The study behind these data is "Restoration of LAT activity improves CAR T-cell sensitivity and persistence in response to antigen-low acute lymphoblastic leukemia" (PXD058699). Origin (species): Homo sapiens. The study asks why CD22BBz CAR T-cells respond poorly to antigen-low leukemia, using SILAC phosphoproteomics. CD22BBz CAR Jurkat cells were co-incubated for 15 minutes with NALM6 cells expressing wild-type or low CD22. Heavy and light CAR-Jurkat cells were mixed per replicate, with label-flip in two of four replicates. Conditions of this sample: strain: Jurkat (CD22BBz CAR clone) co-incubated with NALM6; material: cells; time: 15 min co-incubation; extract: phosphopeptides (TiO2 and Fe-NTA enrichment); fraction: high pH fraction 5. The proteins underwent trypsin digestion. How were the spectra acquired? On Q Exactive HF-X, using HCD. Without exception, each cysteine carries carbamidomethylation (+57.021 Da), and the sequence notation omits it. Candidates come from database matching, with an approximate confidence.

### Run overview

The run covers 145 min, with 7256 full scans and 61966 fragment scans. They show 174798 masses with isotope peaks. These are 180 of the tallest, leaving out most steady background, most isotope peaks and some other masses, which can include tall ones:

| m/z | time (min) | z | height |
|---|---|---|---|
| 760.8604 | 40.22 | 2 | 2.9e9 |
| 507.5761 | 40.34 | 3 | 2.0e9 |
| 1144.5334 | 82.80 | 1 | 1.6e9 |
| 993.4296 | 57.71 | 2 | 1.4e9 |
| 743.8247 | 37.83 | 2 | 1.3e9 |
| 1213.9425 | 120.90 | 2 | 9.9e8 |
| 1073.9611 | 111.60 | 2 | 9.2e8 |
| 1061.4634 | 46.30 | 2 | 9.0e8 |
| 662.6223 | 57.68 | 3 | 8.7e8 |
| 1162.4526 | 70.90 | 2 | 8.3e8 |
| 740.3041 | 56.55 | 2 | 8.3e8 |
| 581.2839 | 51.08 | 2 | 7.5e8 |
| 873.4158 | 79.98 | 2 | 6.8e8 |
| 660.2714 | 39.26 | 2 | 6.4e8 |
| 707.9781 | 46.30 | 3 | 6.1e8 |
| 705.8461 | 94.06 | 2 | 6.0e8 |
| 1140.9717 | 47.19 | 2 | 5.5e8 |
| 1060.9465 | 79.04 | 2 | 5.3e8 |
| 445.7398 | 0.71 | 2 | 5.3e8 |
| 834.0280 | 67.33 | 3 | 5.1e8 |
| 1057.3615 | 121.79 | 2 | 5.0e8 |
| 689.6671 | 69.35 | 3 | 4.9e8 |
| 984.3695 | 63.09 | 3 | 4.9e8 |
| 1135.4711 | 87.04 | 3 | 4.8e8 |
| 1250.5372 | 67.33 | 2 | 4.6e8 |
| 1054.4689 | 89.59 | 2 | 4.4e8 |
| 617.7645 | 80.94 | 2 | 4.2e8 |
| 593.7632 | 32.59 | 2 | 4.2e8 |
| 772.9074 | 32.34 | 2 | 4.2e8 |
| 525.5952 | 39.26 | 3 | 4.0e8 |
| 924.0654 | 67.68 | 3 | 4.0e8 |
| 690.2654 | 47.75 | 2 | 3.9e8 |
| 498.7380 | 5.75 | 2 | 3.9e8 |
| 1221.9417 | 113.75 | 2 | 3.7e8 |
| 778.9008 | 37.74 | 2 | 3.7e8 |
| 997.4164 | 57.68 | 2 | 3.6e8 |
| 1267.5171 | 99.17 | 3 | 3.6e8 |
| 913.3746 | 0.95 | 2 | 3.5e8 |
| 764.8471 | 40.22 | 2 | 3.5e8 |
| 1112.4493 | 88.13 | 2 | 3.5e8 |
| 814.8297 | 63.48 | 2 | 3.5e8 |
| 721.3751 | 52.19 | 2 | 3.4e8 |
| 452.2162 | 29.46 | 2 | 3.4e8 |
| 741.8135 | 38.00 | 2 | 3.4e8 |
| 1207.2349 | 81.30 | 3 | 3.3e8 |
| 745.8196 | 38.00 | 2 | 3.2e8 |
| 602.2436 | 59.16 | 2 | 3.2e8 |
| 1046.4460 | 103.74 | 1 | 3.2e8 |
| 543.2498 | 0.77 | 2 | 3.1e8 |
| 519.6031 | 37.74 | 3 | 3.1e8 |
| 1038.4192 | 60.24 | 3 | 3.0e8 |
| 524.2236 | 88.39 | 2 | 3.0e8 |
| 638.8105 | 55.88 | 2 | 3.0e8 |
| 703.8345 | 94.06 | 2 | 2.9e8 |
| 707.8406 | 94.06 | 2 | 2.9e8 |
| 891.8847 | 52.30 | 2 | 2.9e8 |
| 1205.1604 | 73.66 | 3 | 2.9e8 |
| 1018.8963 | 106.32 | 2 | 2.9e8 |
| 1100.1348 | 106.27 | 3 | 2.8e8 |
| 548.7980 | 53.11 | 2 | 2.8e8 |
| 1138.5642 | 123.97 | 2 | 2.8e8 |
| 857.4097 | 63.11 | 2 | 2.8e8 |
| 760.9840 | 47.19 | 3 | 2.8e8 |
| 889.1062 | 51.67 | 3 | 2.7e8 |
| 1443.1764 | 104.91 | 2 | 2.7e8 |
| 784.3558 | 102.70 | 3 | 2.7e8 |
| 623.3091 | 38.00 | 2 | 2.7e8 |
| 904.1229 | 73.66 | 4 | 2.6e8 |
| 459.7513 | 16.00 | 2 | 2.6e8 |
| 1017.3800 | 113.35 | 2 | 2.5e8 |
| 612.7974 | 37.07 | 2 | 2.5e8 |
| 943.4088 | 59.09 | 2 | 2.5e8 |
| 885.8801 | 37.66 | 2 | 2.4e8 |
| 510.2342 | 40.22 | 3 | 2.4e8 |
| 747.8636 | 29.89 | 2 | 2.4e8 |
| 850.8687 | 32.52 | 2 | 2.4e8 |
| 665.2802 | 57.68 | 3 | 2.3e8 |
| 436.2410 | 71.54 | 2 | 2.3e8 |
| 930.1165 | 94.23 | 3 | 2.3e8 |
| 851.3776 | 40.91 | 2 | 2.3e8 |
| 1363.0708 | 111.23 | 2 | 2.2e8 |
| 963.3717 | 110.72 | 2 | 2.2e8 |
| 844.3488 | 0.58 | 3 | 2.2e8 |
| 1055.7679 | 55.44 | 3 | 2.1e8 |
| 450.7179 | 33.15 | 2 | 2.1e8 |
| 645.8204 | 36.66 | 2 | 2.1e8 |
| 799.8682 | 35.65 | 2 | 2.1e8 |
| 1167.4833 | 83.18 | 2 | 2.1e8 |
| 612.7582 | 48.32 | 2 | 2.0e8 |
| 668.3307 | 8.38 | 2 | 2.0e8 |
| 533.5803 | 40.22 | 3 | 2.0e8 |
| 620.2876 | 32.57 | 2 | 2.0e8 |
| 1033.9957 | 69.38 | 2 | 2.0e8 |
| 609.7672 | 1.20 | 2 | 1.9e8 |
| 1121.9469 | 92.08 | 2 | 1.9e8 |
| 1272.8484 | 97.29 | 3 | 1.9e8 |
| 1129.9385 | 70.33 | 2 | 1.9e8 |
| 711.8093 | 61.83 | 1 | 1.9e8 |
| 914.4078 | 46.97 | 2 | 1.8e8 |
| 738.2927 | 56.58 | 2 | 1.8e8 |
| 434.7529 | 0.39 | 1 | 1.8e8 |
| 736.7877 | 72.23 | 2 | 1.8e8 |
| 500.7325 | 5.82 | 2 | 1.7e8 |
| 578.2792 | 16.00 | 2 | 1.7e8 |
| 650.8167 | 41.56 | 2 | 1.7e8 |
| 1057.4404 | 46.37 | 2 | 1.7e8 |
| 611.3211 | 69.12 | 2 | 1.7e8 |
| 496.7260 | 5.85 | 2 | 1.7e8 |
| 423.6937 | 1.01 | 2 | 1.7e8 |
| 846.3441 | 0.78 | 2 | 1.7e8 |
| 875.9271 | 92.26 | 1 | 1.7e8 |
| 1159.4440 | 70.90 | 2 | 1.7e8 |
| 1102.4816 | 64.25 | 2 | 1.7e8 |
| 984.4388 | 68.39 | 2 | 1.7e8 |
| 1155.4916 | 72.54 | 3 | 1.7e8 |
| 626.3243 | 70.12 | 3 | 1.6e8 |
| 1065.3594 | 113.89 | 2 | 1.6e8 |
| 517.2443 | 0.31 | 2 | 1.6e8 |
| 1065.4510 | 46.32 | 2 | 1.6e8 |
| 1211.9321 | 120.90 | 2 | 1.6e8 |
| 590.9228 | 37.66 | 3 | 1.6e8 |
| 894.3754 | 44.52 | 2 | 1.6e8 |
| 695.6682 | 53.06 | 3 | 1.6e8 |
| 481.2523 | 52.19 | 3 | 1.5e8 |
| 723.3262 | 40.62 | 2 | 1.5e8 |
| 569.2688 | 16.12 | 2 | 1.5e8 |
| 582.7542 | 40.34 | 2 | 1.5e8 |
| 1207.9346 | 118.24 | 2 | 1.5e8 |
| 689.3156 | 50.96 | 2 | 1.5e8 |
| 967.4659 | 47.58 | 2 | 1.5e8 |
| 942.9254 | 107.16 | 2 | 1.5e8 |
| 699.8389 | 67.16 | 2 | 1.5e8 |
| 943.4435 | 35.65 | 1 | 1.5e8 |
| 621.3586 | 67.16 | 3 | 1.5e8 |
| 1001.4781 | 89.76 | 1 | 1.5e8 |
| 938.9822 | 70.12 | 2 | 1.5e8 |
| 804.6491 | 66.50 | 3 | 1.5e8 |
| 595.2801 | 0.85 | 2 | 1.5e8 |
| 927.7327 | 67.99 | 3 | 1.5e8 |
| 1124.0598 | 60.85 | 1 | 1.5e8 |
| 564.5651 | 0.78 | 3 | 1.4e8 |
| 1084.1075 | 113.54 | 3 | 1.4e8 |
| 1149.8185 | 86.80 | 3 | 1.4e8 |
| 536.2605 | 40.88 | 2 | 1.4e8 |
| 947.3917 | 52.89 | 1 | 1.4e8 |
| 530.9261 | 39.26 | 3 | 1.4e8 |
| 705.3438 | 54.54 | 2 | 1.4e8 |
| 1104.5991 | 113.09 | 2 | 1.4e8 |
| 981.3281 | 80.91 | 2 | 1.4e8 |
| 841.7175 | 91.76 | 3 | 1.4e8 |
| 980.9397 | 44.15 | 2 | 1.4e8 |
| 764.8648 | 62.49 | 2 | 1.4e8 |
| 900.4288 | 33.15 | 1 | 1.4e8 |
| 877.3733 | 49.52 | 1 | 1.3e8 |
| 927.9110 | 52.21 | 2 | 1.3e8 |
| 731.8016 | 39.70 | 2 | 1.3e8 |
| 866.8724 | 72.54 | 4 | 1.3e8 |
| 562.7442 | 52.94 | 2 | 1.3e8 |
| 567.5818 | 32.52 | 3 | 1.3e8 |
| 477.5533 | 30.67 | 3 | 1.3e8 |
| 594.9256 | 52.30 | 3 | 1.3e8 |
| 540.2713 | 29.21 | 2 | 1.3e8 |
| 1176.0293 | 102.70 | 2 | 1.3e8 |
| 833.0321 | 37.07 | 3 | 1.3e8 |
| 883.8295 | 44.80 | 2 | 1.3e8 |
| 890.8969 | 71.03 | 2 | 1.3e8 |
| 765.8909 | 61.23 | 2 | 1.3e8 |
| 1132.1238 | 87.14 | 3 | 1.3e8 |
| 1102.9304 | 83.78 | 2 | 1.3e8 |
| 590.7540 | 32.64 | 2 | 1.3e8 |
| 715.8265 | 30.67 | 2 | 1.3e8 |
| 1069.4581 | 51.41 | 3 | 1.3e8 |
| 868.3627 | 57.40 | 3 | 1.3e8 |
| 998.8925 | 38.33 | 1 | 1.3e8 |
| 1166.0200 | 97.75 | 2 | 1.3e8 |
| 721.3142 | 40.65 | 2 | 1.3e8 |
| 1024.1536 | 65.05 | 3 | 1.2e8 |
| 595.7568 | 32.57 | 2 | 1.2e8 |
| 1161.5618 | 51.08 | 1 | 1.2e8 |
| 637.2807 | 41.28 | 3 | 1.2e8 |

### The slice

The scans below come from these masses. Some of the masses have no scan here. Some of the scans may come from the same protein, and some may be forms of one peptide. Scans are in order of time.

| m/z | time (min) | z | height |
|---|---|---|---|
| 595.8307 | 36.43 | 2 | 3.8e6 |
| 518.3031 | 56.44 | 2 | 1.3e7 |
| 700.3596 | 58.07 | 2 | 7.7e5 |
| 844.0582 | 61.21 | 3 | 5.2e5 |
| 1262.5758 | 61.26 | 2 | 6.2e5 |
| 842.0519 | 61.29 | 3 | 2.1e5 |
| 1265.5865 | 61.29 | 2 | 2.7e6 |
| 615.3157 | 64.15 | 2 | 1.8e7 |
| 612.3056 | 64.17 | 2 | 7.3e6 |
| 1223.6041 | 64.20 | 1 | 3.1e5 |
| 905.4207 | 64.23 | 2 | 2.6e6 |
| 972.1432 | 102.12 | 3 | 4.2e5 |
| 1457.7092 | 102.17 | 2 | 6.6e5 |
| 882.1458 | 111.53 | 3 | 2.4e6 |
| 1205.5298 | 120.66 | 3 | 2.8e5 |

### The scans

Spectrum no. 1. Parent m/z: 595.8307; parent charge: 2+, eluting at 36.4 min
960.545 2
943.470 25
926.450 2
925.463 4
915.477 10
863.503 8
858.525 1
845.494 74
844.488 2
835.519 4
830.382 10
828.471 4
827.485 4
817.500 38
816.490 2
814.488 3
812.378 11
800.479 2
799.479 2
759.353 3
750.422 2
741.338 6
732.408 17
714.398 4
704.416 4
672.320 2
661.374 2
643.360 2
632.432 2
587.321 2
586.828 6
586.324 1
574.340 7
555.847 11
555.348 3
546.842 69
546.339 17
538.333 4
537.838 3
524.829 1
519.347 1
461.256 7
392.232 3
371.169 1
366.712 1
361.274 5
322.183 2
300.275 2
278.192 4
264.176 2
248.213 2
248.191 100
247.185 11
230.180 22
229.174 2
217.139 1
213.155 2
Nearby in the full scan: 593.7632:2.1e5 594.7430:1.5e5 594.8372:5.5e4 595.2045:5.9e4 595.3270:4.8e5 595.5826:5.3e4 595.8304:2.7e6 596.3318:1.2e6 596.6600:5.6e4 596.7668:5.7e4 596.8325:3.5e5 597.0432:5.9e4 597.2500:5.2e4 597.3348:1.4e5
Peak labels:
248.191: y2
845.494: b8-H3PO4
546.842: precursor-H3PO4++
943.470: b8
230.180: y2-H2O
732.408: b7-H3PO4
812.378: b7-H2O
830.382: b7
915.477: a8
574.340: b5-H3PO4
461.256: b4-H3PO4
741.338: b6-H2O
586.828: precursor-H2O++
361.274: y3
925.463: b8-H2O
392.232: b3
759.353: b6
661.374: b6-H3PO4
264.176: b2
587.321: precursor-NH3++
632.432: y6
672.320: b5
926.450: b8-NH3
371.169: b6-H2O++
519.347: y5
366.712: b7-H3PO4++
Best match: R(+6)TQS(ph)LSALPK(+4)
Match probability: 99%

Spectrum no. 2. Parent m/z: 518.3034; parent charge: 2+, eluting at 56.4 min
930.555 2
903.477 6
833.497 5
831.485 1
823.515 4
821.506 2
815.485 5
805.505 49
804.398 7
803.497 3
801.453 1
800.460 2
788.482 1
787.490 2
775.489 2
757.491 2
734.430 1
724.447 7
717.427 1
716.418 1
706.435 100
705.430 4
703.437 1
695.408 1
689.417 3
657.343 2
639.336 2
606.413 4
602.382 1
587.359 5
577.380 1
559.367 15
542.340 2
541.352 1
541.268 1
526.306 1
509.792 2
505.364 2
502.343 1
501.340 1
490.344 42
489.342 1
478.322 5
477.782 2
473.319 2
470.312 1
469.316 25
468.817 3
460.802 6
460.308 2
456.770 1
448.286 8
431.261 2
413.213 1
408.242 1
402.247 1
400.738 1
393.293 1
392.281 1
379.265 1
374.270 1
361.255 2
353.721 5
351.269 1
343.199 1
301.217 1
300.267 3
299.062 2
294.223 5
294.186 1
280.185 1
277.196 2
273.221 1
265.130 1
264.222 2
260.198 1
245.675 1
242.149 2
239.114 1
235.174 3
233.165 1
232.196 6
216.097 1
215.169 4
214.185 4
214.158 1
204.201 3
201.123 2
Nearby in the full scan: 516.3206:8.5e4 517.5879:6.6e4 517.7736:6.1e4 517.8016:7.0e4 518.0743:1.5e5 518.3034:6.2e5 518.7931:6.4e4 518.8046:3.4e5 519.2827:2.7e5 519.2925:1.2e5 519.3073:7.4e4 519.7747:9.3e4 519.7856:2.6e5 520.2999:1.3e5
Peak labels:
706.435: y6-H3PO4
805.505: y7-H3PO4
490.344: y4
469.316: precursor-H3PO4++
559.367: y5-H3PO4
448.286: b4-H3PO4
903.477: y7
232.196: b2
353.721: y6-H3PO4++
294.223: y2
215.169: b2-NH3
214.185: b2-H2O
204.201: a2
509.792: precursor-NH3++
361.255: b3-H2O
657.343: y5
639.336: y5-H2O
757.491: b7-H3PO4
277.196: y2-NH3
473.319: y4-NH3
351.269: a3
379.265: b3
393.293: y3
280.185: y5-H3PO4++
245.675: y4++
Best match: K(+4)VFS(ph)PVIR(+6)
Match probability: 99%

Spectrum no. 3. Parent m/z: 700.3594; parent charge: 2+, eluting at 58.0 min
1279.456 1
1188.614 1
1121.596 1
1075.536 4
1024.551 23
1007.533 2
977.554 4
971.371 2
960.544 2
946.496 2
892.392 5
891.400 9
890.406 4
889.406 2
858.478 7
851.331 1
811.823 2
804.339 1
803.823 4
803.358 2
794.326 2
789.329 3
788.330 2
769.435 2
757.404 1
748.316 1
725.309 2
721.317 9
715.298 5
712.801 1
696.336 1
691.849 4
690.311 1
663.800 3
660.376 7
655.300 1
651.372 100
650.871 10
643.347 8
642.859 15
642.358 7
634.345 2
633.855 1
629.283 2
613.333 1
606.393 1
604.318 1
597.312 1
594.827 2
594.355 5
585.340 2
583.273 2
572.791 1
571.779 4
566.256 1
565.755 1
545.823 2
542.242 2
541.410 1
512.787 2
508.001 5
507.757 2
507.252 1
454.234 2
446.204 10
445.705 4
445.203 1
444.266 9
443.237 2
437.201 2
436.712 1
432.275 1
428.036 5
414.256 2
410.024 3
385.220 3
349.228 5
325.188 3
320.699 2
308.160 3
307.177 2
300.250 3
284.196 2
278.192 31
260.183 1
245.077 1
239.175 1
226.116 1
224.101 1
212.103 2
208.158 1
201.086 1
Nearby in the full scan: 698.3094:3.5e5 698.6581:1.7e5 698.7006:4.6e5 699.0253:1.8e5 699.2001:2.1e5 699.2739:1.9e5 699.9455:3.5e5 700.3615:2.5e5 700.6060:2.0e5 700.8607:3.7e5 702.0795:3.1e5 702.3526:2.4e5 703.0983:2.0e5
Peak labels:
651.372: precursor-H3PO4++
278.192: y2
1024.551: b9-H3PO4
444.266: y4-H3PO4
643.347: y10++
858.478: b7
594.355: y10-H3PO4++
691.849: precursor-NH3++
977.554: y8-H3PO4
1075.536: y8
325.188: b3
308.160: b3-NH3
307.177: b3-H2O
545.823: y9-H3PO4++
542.242: y4
583.273: b5
212.103: b2
512.787: b9-H3PO4++
946.496: y7
454.234: b4
437.201: b4-NH3
1121.596: b10-H3PO4
606.393: y5-H3PO4
1188.614: y9
260.183: y2-H2O
Best match: NPLEELR(+6)PS(ph)PR(+6)
Match probability: 99%

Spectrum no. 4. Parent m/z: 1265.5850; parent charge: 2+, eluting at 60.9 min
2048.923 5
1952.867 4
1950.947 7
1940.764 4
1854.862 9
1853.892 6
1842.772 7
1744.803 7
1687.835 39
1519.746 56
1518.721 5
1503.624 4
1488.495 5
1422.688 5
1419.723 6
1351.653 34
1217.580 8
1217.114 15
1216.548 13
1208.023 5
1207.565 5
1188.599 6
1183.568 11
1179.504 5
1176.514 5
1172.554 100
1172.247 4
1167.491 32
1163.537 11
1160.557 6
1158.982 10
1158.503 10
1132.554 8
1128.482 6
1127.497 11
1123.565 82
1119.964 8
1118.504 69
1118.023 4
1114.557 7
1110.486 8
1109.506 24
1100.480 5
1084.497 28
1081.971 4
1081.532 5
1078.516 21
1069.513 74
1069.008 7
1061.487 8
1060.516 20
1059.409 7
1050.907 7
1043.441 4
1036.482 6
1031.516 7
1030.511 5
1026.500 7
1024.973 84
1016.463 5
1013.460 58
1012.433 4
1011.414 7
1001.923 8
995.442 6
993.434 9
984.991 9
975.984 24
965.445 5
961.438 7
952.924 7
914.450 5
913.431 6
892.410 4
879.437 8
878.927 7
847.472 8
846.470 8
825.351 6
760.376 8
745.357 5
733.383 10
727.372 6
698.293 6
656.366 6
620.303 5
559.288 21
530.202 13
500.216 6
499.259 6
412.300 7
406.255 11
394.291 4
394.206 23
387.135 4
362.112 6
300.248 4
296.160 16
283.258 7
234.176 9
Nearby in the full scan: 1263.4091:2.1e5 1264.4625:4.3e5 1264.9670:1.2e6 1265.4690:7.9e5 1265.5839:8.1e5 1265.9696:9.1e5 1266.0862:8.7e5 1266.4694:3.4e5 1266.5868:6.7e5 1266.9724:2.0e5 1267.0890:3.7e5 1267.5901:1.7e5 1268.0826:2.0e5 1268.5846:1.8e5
Peak labels:
1172.554: y25++
1024.973: y22++
1123.565: y25-H3PO4++
1013.460: y11
1519.746: y17
1687.835: y19
1351.653: y15
1084.497: y12
975.984: y22-H3PO4++
296.160: internal PPT
530.202: internal PPS(ph)PA
1163.537: y25-H2O++
1183.568: y13
760.376: y17++
1026.500: y23-H3PO4++
1011.414: b10
1950.947: y22-H3PO4
878.927: y20-H3PO4++
913.431: b10-H3PO4
499.259: y5
995.442: y11-H2O
1853.892: y21-H3PO4
1419.723: b16-H3PO4
362.112: internal PPS(ph)
1081.532: b12-H3PO4
1422.688: y16
2048.923: y22
745.357: b8-H3PO4
1179.504: b12
1016.463: y22-NH3++
Best match: GEPPTPPS(ph)PAPAPAVAPGGSSESSSGR(+6)
Match probability: 98%

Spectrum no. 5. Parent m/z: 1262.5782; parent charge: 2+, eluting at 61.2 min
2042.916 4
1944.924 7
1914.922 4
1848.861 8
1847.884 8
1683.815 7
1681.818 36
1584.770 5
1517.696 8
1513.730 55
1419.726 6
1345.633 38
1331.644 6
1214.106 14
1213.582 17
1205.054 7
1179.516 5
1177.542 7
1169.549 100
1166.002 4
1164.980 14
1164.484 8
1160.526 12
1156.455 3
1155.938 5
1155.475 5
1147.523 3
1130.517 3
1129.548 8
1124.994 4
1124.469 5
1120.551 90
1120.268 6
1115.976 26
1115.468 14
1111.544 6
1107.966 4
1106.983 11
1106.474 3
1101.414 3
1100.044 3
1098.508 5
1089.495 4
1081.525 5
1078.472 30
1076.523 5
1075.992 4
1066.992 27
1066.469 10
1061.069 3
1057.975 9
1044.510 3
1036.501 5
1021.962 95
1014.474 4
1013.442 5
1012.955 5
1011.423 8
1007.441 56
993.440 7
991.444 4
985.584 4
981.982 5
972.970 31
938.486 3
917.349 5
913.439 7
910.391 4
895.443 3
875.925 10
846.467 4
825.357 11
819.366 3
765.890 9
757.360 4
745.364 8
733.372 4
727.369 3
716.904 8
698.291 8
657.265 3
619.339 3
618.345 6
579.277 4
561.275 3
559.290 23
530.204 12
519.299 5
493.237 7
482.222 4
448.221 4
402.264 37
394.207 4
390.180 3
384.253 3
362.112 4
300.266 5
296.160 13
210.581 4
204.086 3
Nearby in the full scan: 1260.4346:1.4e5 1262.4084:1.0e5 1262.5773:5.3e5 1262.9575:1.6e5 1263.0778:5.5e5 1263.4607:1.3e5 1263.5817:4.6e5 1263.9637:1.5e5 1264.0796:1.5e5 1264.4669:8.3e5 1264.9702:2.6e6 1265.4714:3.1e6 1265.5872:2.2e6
Against scan 4, the neutral mass is about 6.01 Da lighter. The peaks in common include scan 4's b10 and b12. Shifted by that mass: scan 4's y5 to 493.237, y11 to 1007.441, y12 to 1078.472, y13 to 1177.542, y15 to 1345.633.
Peak labels:
1169.549: y25++
1021.962: y22++
1120.551: y25-H3PO4++
1007.441: y11
1513.730: y17
1345.633: y15
1681.818: y19
972.970: y22-H3PO4++
1078.472: y12
1213.582: precursor-H3PO4++
296.160: internal PPT
530.204: internal PPS(ph)PA
1160.526: y13-NH3
875.925: y20-H3PO4++
1517.696: b16
745.364: b8-H3PO4
1847.884: y21-H3PO4
1011.423: b10
1177.542: y13
913.439: b10-H3PO4
493.237: y5
1944.924: y22-H3PO4
1419.726: b16-H3PO4
1179.516: b12
1013.442: y22-NH3++
1584.770: y18
1012.955: y22-H2O++
1081.525: b12-H3PO4
579.277: b6
362.112: internal PPS(ph)
757.360: y17++
482.222: b5
2042.916: y22
910.391: y10
561.275: b6-H2O
657.265: internal PPTPPS(ph)
Best match: GEPPTPPS(ph)PAPAPAVAPGGSSESSSGR
Match probability: 99%

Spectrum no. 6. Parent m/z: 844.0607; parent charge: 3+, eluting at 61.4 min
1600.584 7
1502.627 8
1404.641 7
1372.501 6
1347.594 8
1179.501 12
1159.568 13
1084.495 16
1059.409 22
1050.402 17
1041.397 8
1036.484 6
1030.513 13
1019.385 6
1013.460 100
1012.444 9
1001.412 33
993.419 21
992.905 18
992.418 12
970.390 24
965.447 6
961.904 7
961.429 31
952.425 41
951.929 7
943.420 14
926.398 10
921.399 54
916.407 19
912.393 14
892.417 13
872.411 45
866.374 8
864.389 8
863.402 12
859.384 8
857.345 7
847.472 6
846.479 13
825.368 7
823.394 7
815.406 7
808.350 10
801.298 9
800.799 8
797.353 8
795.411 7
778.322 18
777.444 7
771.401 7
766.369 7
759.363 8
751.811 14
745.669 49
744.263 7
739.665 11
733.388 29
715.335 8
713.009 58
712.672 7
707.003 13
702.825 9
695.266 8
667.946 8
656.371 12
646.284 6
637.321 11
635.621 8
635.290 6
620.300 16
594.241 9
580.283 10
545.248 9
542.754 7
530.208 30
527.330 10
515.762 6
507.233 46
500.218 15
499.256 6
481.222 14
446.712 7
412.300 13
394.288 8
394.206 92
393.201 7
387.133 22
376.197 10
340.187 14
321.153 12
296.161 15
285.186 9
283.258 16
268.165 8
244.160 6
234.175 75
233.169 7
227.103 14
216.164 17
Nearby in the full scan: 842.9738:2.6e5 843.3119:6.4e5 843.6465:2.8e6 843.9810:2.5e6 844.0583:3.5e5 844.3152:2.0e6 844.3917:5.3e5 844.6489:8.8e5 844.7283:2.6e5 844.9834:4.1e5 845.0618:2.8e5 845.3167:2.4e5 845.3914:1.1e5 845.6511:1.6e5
The same neutral mass as scan 4, at another charge. The peaks in common include that scan's b12, y5, y11 and y12.
Peak labels:
1013.460: y11
507.233: y11++
916.407: y10
1084.495: y12
1179.501: b12
1347.594: b14
859.384: y9
715.335: y7
542.754: y12++
499.256: y5
Best match: GEPPTPPS(ph)PAPAPAVAPGGSSESSSGR(+6)
Match probability: 50%
Lower-ranked matches: GEPPT(ph)PPSPAPAPAVAPGGSSESSSGR(+6), probability 30%; anything else, probability 20%
The peaks do not settle the modification site.

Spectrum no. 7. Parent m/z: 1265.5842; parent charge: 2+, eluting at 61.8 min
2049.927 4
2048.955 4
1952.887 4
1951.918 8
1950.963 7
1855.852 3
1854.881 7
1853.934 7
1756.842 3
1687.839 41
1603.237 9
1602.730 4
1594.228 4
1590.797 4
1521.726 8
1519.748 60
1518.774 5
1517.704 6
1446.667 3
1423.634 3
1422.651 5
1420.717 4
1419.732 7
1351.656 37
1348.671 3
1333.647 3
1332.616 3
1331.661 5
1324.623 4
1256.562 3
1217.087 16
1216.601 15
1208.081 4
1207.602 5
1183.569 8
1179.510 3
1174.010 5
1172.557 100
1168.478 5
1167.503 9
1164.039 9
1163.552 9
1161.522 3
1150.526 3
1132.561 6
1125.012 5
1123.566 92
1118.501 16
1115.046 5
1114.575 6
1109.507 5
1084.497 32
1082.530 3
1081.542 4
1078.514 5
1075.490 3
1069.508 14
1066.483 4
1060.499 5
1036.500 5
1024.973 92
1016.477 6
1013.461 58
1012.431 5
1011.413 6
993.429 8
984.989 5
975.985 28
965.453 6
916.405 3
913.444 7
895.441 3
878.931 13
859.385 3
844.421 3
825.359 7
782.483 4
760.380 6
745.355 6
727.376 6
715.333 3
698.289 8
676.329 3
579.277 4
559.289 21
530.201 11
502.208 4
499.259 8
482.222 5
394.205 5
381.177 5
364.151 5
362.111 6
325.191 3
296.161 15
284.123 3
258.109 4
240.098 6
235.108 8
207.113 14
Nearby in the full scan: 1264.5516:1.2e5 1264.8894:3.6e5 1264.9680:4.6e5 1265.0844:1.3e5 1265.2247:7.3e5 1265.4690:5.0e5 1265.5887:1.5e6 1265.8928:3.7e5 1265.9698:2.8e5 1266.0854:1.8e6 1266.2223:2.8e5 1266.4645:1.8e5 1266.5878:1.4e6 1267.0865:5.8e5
Same precursor as scan 4. The peaks in common include scan 4's y13, y15, y17, y17++, y19, y22, y22++ and y25++.
Peak labels:
1172.557: y25++
1024.973: y22++
1123.566: y25-H3PO4++
1519.748: y17
1013.461: y11
1687.839: y19
1351.656: y15
1084.497: y12
975.985: y22-H3PO4++
1216.601: precursor-H3PO4++
296.161: internal PPT
878.931: y20-H3PO4++
530.201: internal PPS(ph)PA
1163.552: y25-H2O++
1164.039: y25-NH3++
1183.569: y13
499.259: y5
1950.963: y22-H3PO4
1419.732: b16-H3PO4
913.444: b10-H3PO4
1517.704: b16
745.355: b8-H3PO4
362.111: internal PPS(ph)
760.380: y17++
1011.413: b10
482.222: b5
381.177: b4
1066.483: y12-H2O
1590.797: y18
2048.955: y22
1081.542: b12-H3PO4
579.277: b6
1179.510: b12
715.333: y7
859.385: y9
284.123: b3
1446.667: b15
1075.490: y23++
676.329: b7
844.421: y19++
916.405: y10
1333.647: y15-H2O
325.191: y3
1756.842: y20-H3PO4
1256.562: precursor-H2O++
Best match: GEPPTPPS(ph)PAPAPAVAPGGSSESSSGR(+6)
Match probability: 99%

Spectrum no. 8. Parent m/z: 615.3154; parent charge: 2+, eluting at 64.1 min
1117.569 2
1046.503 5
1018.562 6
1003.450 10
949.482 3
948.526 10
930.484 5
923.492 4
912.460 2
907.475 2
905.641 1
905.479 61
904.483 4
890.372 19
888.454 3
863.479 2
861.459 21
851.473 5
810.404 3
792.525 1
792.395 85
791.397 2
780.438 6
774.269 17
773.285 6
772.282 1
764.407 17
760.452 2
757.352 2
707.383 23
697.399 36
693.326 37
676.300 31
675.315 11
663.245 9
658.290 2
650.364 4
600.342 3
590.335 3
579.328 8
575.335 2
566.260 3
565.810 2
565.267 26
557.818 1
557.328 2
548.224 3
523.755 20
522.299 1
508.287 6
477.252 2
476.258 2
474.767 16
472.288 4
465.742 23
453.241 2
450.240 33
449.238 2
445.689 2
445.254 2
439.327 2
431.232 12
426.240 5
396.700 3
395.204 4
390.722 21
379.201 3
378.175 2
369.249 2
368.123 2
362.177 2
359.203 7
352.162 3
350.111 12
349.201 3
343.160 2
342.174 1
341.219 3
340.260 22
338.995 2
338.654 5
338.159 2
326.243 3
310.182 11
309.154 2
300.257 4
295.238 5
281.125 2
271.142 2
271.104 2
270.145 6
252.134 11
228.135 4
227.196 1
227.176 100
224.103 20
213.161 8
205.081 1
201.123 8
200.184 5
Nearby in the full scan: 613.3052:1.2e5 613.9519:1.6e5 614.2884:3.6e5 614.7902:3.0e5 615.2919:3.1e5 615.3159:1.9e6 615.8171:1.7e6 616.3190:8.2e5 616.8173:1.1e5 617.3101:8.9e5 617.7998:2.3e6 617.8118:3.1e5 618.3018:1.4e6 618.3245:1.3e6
Peak labels:
227.176: b2
792.395: y7-H3PO4
905.479: y8-H3PO4
693.326: y6-H3PO4
450.240: y4-H3PO4
565.267: y5-H3PO4
340.260: b3
890.372: y7
774.269: y6-NH3
310.182: y2
1003.450: y8
663.245: y5
213.161: internal IV
773.285: y6-H2O
1018.562: y9-H3PO4
228.135: internal VQ
396.700: y7-H3PO4++
379.201: y3-H3PO4
326.243: internal LIV
341.219: internal IVQ
343.160: internal VQD
445.689: y7++
439.327: b4
453.241: y8-H3PO4++
Best match: LLIVQDAS(ph)ER(+6)
Match probability: 99%

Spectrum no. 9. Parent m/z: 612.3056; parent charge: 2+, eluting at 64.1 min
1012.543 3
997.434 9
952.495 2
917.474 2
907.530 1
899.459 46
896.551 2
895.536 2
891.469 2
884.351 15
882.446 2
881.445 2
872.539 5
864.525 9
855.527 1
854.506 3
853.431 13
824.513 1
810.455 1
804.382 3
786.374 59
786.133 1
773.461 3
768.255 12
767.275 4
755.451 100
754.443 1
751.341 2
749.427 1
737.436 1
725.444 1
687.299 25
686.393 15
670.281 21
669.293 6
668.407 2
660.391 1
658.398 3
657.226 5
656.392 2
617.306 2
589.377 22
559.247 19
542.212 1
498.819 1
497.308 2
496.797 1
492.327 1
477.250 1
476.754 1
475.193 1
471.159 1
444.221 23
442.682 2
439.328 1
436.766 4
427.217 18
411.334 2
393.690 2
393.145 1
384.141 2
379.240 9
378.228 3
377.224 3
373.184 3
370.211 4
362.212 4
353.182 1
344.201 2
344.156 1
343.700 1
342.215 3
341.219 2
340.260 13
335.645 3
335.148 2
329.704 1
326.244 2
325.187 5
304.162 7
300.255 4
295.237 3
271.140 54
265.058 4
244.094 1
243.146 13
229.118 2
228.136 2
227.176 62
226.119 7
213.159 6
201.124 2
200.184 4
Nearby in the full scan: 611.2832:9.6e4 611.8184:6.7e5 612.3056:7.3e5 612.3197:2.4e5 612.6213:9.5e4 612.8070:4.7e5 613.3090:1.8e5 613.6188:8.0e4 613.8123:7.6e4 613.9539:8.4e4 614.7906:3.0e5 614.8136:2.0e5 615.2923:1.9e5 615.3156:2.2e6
Against scan 8, the neutral mass is about 6.02 Da lighter. Shared peaks include scan 8's b2, b3 and b4. Moved by the same mass, divided by the ion's charge: that scan's y2 to 304.162, y5 to 657.226, y7 to 884.351, y7++ to 442.682, y8 to 997.434.
Peak labels:
227.176: b2
786.374: y7-H3PO4
899.459: y8-H3PO4
687.299: y6-H3PO4
444.221: y4-H3PO4
559.247: y5-H3PO4
884.351: y7
340.260: b3
768.255: y6-NH3
997.434: y8
304.162: y2
213.159: internal IV
657.226: y5
767.275: y6-H2O
373.184: y3-H3PO4
1012.543: y9-H3PO4
393.690: y7-H3PO4++
326.244: internal LIV
384.141: y6-H2O++
442.682: y7++
341.219: internal IVQ
228.136: internal VQ
411.334: a4
471.159: y3
439.328: b4
393.145: y6++
344.156: y6-H3PO4++
244.094: internal QD
Best match: LLIVQDAS(ph)ER
Match probability: 99%

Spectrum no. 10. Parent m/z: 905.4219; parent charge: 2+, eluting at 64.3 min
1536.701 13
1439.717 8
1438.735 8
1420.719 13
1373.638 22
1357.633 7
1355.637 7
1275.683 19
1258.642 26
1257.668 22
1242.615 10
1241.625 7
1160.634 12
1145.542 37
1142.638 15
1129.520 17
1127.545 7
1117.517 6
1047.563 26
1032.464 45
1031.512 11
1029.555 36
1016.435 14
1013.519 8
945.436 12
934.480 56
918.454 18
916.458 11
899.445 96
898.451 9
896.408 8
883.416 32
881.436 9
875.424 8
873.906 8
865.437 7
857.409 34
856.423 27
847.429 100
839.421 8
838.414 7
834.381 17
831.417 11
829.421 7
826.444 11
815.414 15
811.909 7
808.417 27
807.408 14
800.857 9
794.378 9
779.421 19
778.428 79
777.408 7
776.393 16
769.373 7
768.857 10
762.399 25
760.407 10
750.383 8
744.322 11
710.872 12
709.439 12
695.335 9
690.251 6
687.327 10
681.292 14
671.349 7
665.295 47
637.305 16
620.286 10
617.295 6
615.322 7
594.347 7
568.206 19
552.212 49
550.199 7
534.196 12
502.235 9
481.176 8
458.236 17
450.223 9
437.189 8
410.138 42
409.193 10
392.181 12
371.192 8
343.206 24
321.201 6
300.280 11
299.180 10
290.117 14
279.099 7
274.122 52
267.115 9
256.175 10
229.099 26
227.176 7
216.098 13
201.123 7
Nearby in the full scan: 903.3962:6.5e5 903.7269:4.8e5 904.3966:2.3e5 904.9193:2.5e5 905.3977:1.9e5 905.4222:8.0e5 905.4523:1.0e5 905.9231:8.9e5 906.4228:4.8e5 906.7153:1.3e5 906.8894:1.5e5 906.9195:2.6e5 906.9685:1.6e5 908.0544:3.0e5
Peak labels: no ion series assigned
Best match: no peptide assigned

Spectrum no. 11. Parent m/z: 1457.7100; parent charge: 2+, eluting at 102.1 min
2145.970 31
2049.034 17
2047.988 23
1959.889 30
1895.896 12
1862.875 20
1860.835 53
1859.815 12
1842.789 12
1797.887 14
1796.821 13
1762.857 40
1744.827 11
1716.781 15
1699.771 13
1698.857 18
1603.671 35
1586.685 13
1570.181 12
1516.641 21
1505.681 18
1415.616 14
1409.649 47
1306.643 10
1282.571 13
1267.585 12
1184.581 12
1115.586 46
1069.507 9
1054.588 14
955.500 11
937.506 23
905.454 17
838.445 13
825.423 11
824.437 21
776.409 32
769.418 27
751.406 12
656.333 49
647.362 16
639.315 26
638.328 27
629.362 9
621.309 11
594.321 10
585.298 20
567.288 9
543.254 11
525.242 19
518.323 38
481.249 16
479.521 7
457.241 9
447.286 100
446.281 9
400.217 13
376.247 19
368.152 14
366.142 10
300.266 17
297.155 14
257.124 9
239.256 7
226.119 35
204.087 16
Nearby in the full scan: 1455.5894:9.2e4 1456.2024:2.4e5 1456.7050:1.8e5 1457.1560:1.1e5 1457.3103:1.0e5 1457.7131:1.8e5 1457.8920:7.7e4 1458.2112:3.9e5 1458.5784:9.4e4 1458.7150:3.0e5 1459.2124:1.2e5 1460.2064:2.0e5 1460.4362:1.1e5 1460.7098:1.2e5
Peak labels:
447.286: y4
1860.835: y17
656.333: b7
1115.586: y10
1762.857: y17-H3PO4
518.323: y5
226.119: internal PQ
1603.671: y14
776.409: y7
2145.970: y20
1959.889: y18
638.328: b7-H2O
769.418: b8
639.315: b7-NH3
2047.988: y20-H3PO4
937.506: b10-H2O
1516.641: y13
585.298: b6
1505.681: y14-H3PO4
905.454: y8
647.362: y6
1716.781: y15
1054.588: b11
297.155: internal APQ
1586.685: y14-NH3
1282.571: y11
1699.771: y15-NH3
400.217: b4
1796.821: y17-CH4SO
838.445: b9-H2O
751.406: b8-H2O
1895.896: y18-CH4SO
1842.789: y17-H2O
457.241: b5
567.288: b6-H2O
629.362: y6-H2O
257.124: internal AQG
Best match: LSAQGQAISVVGSLSSM(ox)S(ph)PLEEEAPQAK(+4)
Match probability: 95%

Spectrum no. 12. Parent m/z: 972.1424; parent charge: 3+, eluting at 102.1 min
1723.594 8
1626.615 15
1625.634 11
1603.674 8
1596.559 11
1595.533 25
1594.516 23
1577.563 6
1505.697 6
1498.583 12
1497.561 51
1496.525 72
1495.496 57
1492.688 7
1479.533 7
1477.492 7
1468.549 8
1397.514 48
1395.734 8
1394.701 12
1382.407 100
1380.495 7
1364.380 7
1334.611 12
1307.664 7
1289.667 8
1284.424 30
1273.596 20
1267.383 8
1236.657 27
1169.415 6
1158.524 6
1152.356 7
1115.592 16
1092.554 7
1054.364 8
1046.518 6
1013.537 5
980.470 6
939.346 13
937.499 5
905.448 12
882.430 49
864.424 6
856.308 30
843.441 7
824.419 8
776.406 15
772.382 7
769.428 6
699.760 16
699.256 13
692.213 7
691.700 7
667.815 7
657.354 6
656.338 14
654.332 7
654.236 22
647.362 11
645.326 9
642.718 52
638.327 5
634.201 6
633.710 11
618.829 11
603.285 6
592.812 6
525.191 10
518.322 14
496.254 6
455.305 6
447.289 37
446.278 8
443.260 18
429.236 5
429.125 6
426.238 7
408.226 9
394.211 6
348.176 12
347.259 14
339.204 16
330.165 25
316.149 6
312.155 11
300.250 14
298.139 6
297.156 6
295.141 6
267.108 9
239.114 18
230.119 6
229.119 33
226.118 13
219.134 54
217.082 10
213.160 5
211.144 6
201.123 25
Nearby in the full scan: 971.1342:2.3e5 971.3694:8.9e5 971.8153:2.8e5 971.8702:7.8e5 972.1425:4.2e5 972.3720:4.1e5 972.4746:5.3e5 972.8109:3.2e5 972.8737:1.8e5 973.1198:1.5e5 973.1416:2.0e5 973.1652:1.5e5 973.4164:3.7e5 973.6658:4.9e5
The same neutral mass as scan 11, in a different charge state and at about the same time. Shared peaks include scan 11's b8, y4, y5, y6, y7, y8, y10 and y14.
Peak labels:
447.289: y4
201.123: b2
1115.592: y10
776.406: y7
518.322: y5
656.338: b7
905.448: y8
647.362: y6
1603.674: y14
592.812: y11-H3PO4++
769.428: b8
1505.697: y14-H3PO4
937.499: b10-H2O
638.327: b7-H2O
Best match: LSAQGQAISVVGSLSSM(ox)S(ph)PLEEEAPQAK(+4)
Match probability: 75%
Lower-ranked matches: anything else, probability 25%

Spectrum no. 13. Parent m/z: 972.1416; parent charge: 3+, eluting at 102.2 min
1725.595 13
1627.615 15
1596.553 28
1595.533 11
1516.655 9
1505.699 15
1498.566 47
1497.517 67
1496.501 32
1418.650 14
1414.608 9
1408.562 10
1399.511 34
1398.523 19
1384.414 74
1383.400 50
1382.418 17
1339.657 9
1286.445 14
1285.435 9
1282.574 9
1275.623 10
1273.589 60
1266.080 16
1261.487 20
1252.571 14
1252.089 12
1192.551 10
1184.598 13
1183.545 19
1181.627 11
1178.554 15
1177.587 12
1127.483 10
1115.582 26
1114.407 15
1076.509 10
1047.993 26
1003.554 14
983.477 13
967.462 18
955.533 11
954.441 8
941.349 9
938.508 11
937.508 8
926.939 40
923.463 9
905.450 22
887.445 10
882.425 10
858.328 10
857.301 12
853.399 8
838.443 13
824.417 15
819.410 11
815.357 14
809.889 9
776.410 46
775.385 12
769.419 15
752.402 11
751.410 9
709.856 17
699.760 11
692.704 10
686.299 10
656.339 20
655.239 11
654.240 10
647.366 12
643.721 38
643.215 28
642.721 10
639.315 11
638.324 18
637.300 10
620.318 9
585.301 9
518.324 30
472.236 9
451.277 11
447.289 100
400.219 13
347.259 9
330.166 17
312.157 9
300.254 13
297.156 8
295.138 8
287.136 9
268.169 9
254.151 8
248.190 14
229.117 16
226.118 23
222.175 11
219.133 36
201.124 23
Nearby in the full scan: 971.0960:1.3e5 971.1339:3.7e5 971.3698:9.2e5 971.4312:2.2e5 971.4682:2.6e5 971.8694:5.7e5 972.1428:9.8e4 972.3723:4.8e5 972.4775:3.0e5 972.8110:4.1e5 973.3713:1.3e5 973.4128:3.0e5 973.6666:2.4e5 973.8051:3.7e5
Same neutral mass as scan 11, in a different charge state and at about the same time. The peaks in common include scan 11's y4, y5, y6, y7, y8, y10, y11 and y13.
Peak labels:
447.289: y4
776.410: y7
518.324: y5
1115.582: y10
201.124: b2
905.450: y8
656.339: b7
638.324: b7-H2O
1505.699: y14-H3PO4
769.419: b8
1184.598: y11-H3PO4
400.219: b4
838.443: b9-H2O
647.366: y6
222.175: y2
1181.627: b13-NH3
955.533: b10
938.508: b10-NH3
752.402: b8-NH3
639.315: b7-NH3
887.445: y8-H2O
1282.574: y11
1516.655: y13
751.410: b8-H2O
287.136: internal SAQ
585.301: b6
937.508: b10-H2O
297.156: internal APQ
254.151: b3-H2O
Best match: LSAQGQAISVVGSLSSM(ox)S(ph)PLEEEAPQAK(+4)
Match probability: 98%

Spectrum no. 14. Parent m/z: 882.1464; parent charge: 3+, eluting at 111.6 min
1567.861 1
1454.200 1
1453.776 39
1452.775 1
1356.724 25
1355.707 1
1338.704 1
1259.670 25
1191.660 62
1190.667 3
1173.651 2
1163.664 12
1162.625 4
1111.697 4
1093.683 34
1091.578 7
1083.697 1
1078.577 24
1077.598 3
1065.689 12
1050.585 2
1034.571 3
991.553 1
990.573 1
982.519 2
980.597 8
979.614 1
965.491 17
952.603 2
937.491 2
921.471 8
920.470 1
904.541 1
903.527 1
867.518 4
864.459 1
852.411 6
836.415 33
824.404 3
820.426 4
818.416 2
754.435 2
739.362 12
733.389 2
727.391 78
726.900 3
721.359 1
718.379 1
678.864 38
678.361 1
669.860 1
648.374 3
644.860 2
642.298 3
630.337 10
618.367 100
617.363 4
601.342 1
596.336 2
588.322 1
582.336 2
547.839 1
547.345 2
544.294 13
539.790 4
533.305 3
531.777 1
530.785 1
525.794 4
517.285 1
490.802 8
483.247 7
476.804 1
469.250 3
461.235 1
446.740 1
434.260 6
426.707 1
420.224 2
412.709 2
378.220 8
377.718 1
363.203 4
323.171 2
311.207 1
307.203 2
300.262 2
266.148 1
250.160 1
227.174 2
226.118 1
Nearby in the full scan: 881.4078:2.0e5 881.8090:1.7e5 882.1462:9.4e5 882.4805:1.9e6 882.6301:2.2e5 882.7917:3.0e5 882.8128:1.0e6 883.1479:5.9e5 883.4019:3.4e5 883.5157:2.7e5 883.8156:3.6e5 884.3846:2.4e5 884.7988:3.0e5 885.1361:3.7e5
Peak labels:
618.367: y6
727.391: y15++
1191.660: b10
1453.776: y15
678.864: y14++
1093.683: b10-H3PO4
1356.724: y14
1259.670: y13
1078.577: b9
965.491: b8
544.294: b5-H3PO4
1163.664: a10
630.337: y13++
378.220: b3
921.471: y9
980.597: b9-H3PO4
490.802: b9-H3PO4++
1091.578: y11
483.247: b8++
434.260: b8-H3PO4++
852.411: b7
539.790: b9++
867.518: b8-H3PO4
1162.625: y12
820.426: y8
363.203: internal PPPA
533.305: internal PPPAGL
754.435: b7-H3PO4
937.491: a8
547.345: b10-H3PO4++
733.389: y7
644.860: b11++
227.174: internal LL
1050.585: a9
596.336: b10++
420.224: internal PPPAG
323.171: internal PPAG
1173.651: b10-H2O
250.160: b2
718.379: y15-H2O++
530.785: b9-H2O++
377.718: b7-H3PO4++
601.342: y6-NH3
1338.704: y14-H2O
426.707: b7++
226.118: internal QP
669.860: y14-H2O++
266.148: internal PPA
Best match: SR(+6)QPS(ph)PLLLLPPPAGLTSDPGPSVR(+6)
Match probability: 99%

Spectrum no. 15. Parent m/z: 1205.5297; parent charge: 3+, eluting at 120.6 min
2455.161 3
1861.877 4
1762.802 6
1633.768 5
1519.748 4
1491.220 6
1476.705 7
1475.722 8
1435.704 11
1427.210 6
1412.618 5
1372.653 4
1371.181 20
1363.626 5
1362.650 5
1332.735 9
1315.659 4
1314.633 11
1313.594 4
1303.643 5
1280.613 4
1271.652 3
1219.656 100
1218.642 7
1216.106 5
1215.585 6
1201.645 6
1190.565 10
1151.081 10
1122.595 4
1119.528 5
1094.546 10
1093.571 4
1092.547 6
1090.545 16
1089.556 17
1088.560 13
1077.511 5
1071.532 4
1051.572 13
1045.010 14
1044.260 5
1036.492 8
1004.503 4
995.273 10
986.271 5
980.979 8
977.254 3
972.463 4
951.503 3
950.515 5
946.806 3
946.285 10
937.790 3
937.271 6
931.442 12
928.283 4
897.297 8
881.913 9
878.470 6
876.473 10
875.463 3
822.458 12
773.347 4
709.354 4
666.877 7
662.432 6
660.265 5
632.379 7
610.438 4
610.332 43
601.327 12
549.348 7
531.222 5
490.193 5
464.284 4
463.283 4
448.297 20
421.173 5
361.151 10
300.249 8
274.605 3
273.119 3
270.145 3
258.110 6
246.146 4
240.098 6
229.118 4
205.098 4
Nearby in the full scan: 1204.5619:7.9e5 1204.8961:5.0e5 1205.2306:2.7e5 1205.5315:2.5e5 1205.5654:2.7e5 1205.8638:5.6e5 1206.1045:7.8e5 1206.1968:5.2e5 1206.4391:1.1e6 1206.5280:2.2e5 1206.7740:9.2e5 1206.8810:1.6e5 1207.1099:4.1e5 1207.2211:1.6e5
Peak labels:
1371.181: y24-H3PO4++
1045.010: y18++
931.442: y16++
1435.704: y25-H3PO4++
1314.633: y23-H3PO4++
1190.565: y10
1151.081: y20++
1094.546: y19++
881.913: y15++
980.979: y17++
1036.492: y18-NH3++
632.379: y5
258.110: b3-H3PO4
1762.802: y15
1363.626: y23++
1303.643: y11
1633.768: y14
1119.528: y9
421.173: b4-H3PO4
972.463: y17-NH3++
1861.877: y16
1004.503: y8
1519.748: y13
875.463: y7
Best match: S(ph)TSYQELS(ph)EELVQVVENSELADEQDKETVR
Match probability: 55%
Lower-ranked matches: STS(ph)YQELS(ph)EELVQVVENSELADEQDKETVR, probability 30%; ST(ph)SYQELS(ph)EELVQVVENSELADEQDKETVR, probability 15%
The peaks do not settle the modification site.

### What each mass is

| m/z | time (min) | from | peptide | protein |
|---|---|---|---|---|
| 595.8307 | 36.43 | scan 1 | R(+6)TQS(ph)LSALPK(+4) | CIC |
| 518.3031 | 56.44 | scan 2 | K(+4)VFS(ph)PVIR(+6) | CIC |
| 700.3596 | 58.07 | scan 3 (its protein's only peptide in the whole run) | NPLEELR(+6)PS(ph)PR(+6) | TROAP (rests on one peptide) |
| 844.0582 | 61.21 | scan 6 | GEPPTPPS(ph)PAPAPAVAPGGSSESSSGR(+6) (site uncertain) | CIC |
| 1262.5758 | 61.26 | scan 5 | GEPPTPPS(ph)PAPAPAVAPGGSSESSSGR | CIC |
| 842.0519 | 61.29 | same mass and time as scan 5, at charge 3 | GEPPTPPS(ph)PAPAPAVAPGGSSESSSGR | CIC |
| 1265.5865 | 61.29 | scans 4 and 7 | GEPPTPPS(ph)PAPAPAVAPGGSSESSSGR(+6) | CIC |
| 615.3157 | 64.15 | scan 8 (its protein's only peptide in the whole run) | LLIVQDAS(ph)ER(+6) | STARD3NL (rests on one peptide) |
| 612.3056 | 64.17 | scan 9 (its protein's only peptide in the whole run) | LLIVQDAS(ph)ER | STARD3NL (rests on one peptide) |
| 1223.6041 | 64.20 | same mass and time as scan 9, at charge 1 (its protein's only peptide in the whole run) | LLIVQDAS(ph)ER | STARD3NL (rests on one peptide) |
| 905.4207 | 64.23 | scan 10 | not assigned | - |
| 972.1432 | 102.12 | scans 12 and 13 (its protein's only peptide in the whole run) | LSAQGQAISVVGSLSSM(ox)S(ph)PLEEEAPQAK(+4) | SYMPK (rests on one peptide) |
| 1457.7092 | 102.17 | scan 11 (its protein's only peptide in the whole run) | LSAQGQAISVVGSLSSM(ox)S(ph)PLEEEAPQAK(+4) | SYMPK (rests on one peptide) |
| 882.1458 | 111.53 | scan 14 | SR(+6)QPS(ph)PLLLLPPPAGLTSDPGPSVR(+6) | CIC |
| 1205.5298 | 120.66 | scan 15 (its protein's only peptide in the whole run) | S(ph)TSYQELS(ph)EELVQVVENSELADEQDKETVR (site uncertain) | PACC1 (rests on one peptide) |

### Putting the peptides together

- Scans 1, 2, 4, 5, 6, 7 and 14: 4 peptides of Protein capicua homolog (CIC, Q96RK0). These scans cover residues 776-800, 1079-1088, 1402-1409 and 2196-2222 of its 2517 residues.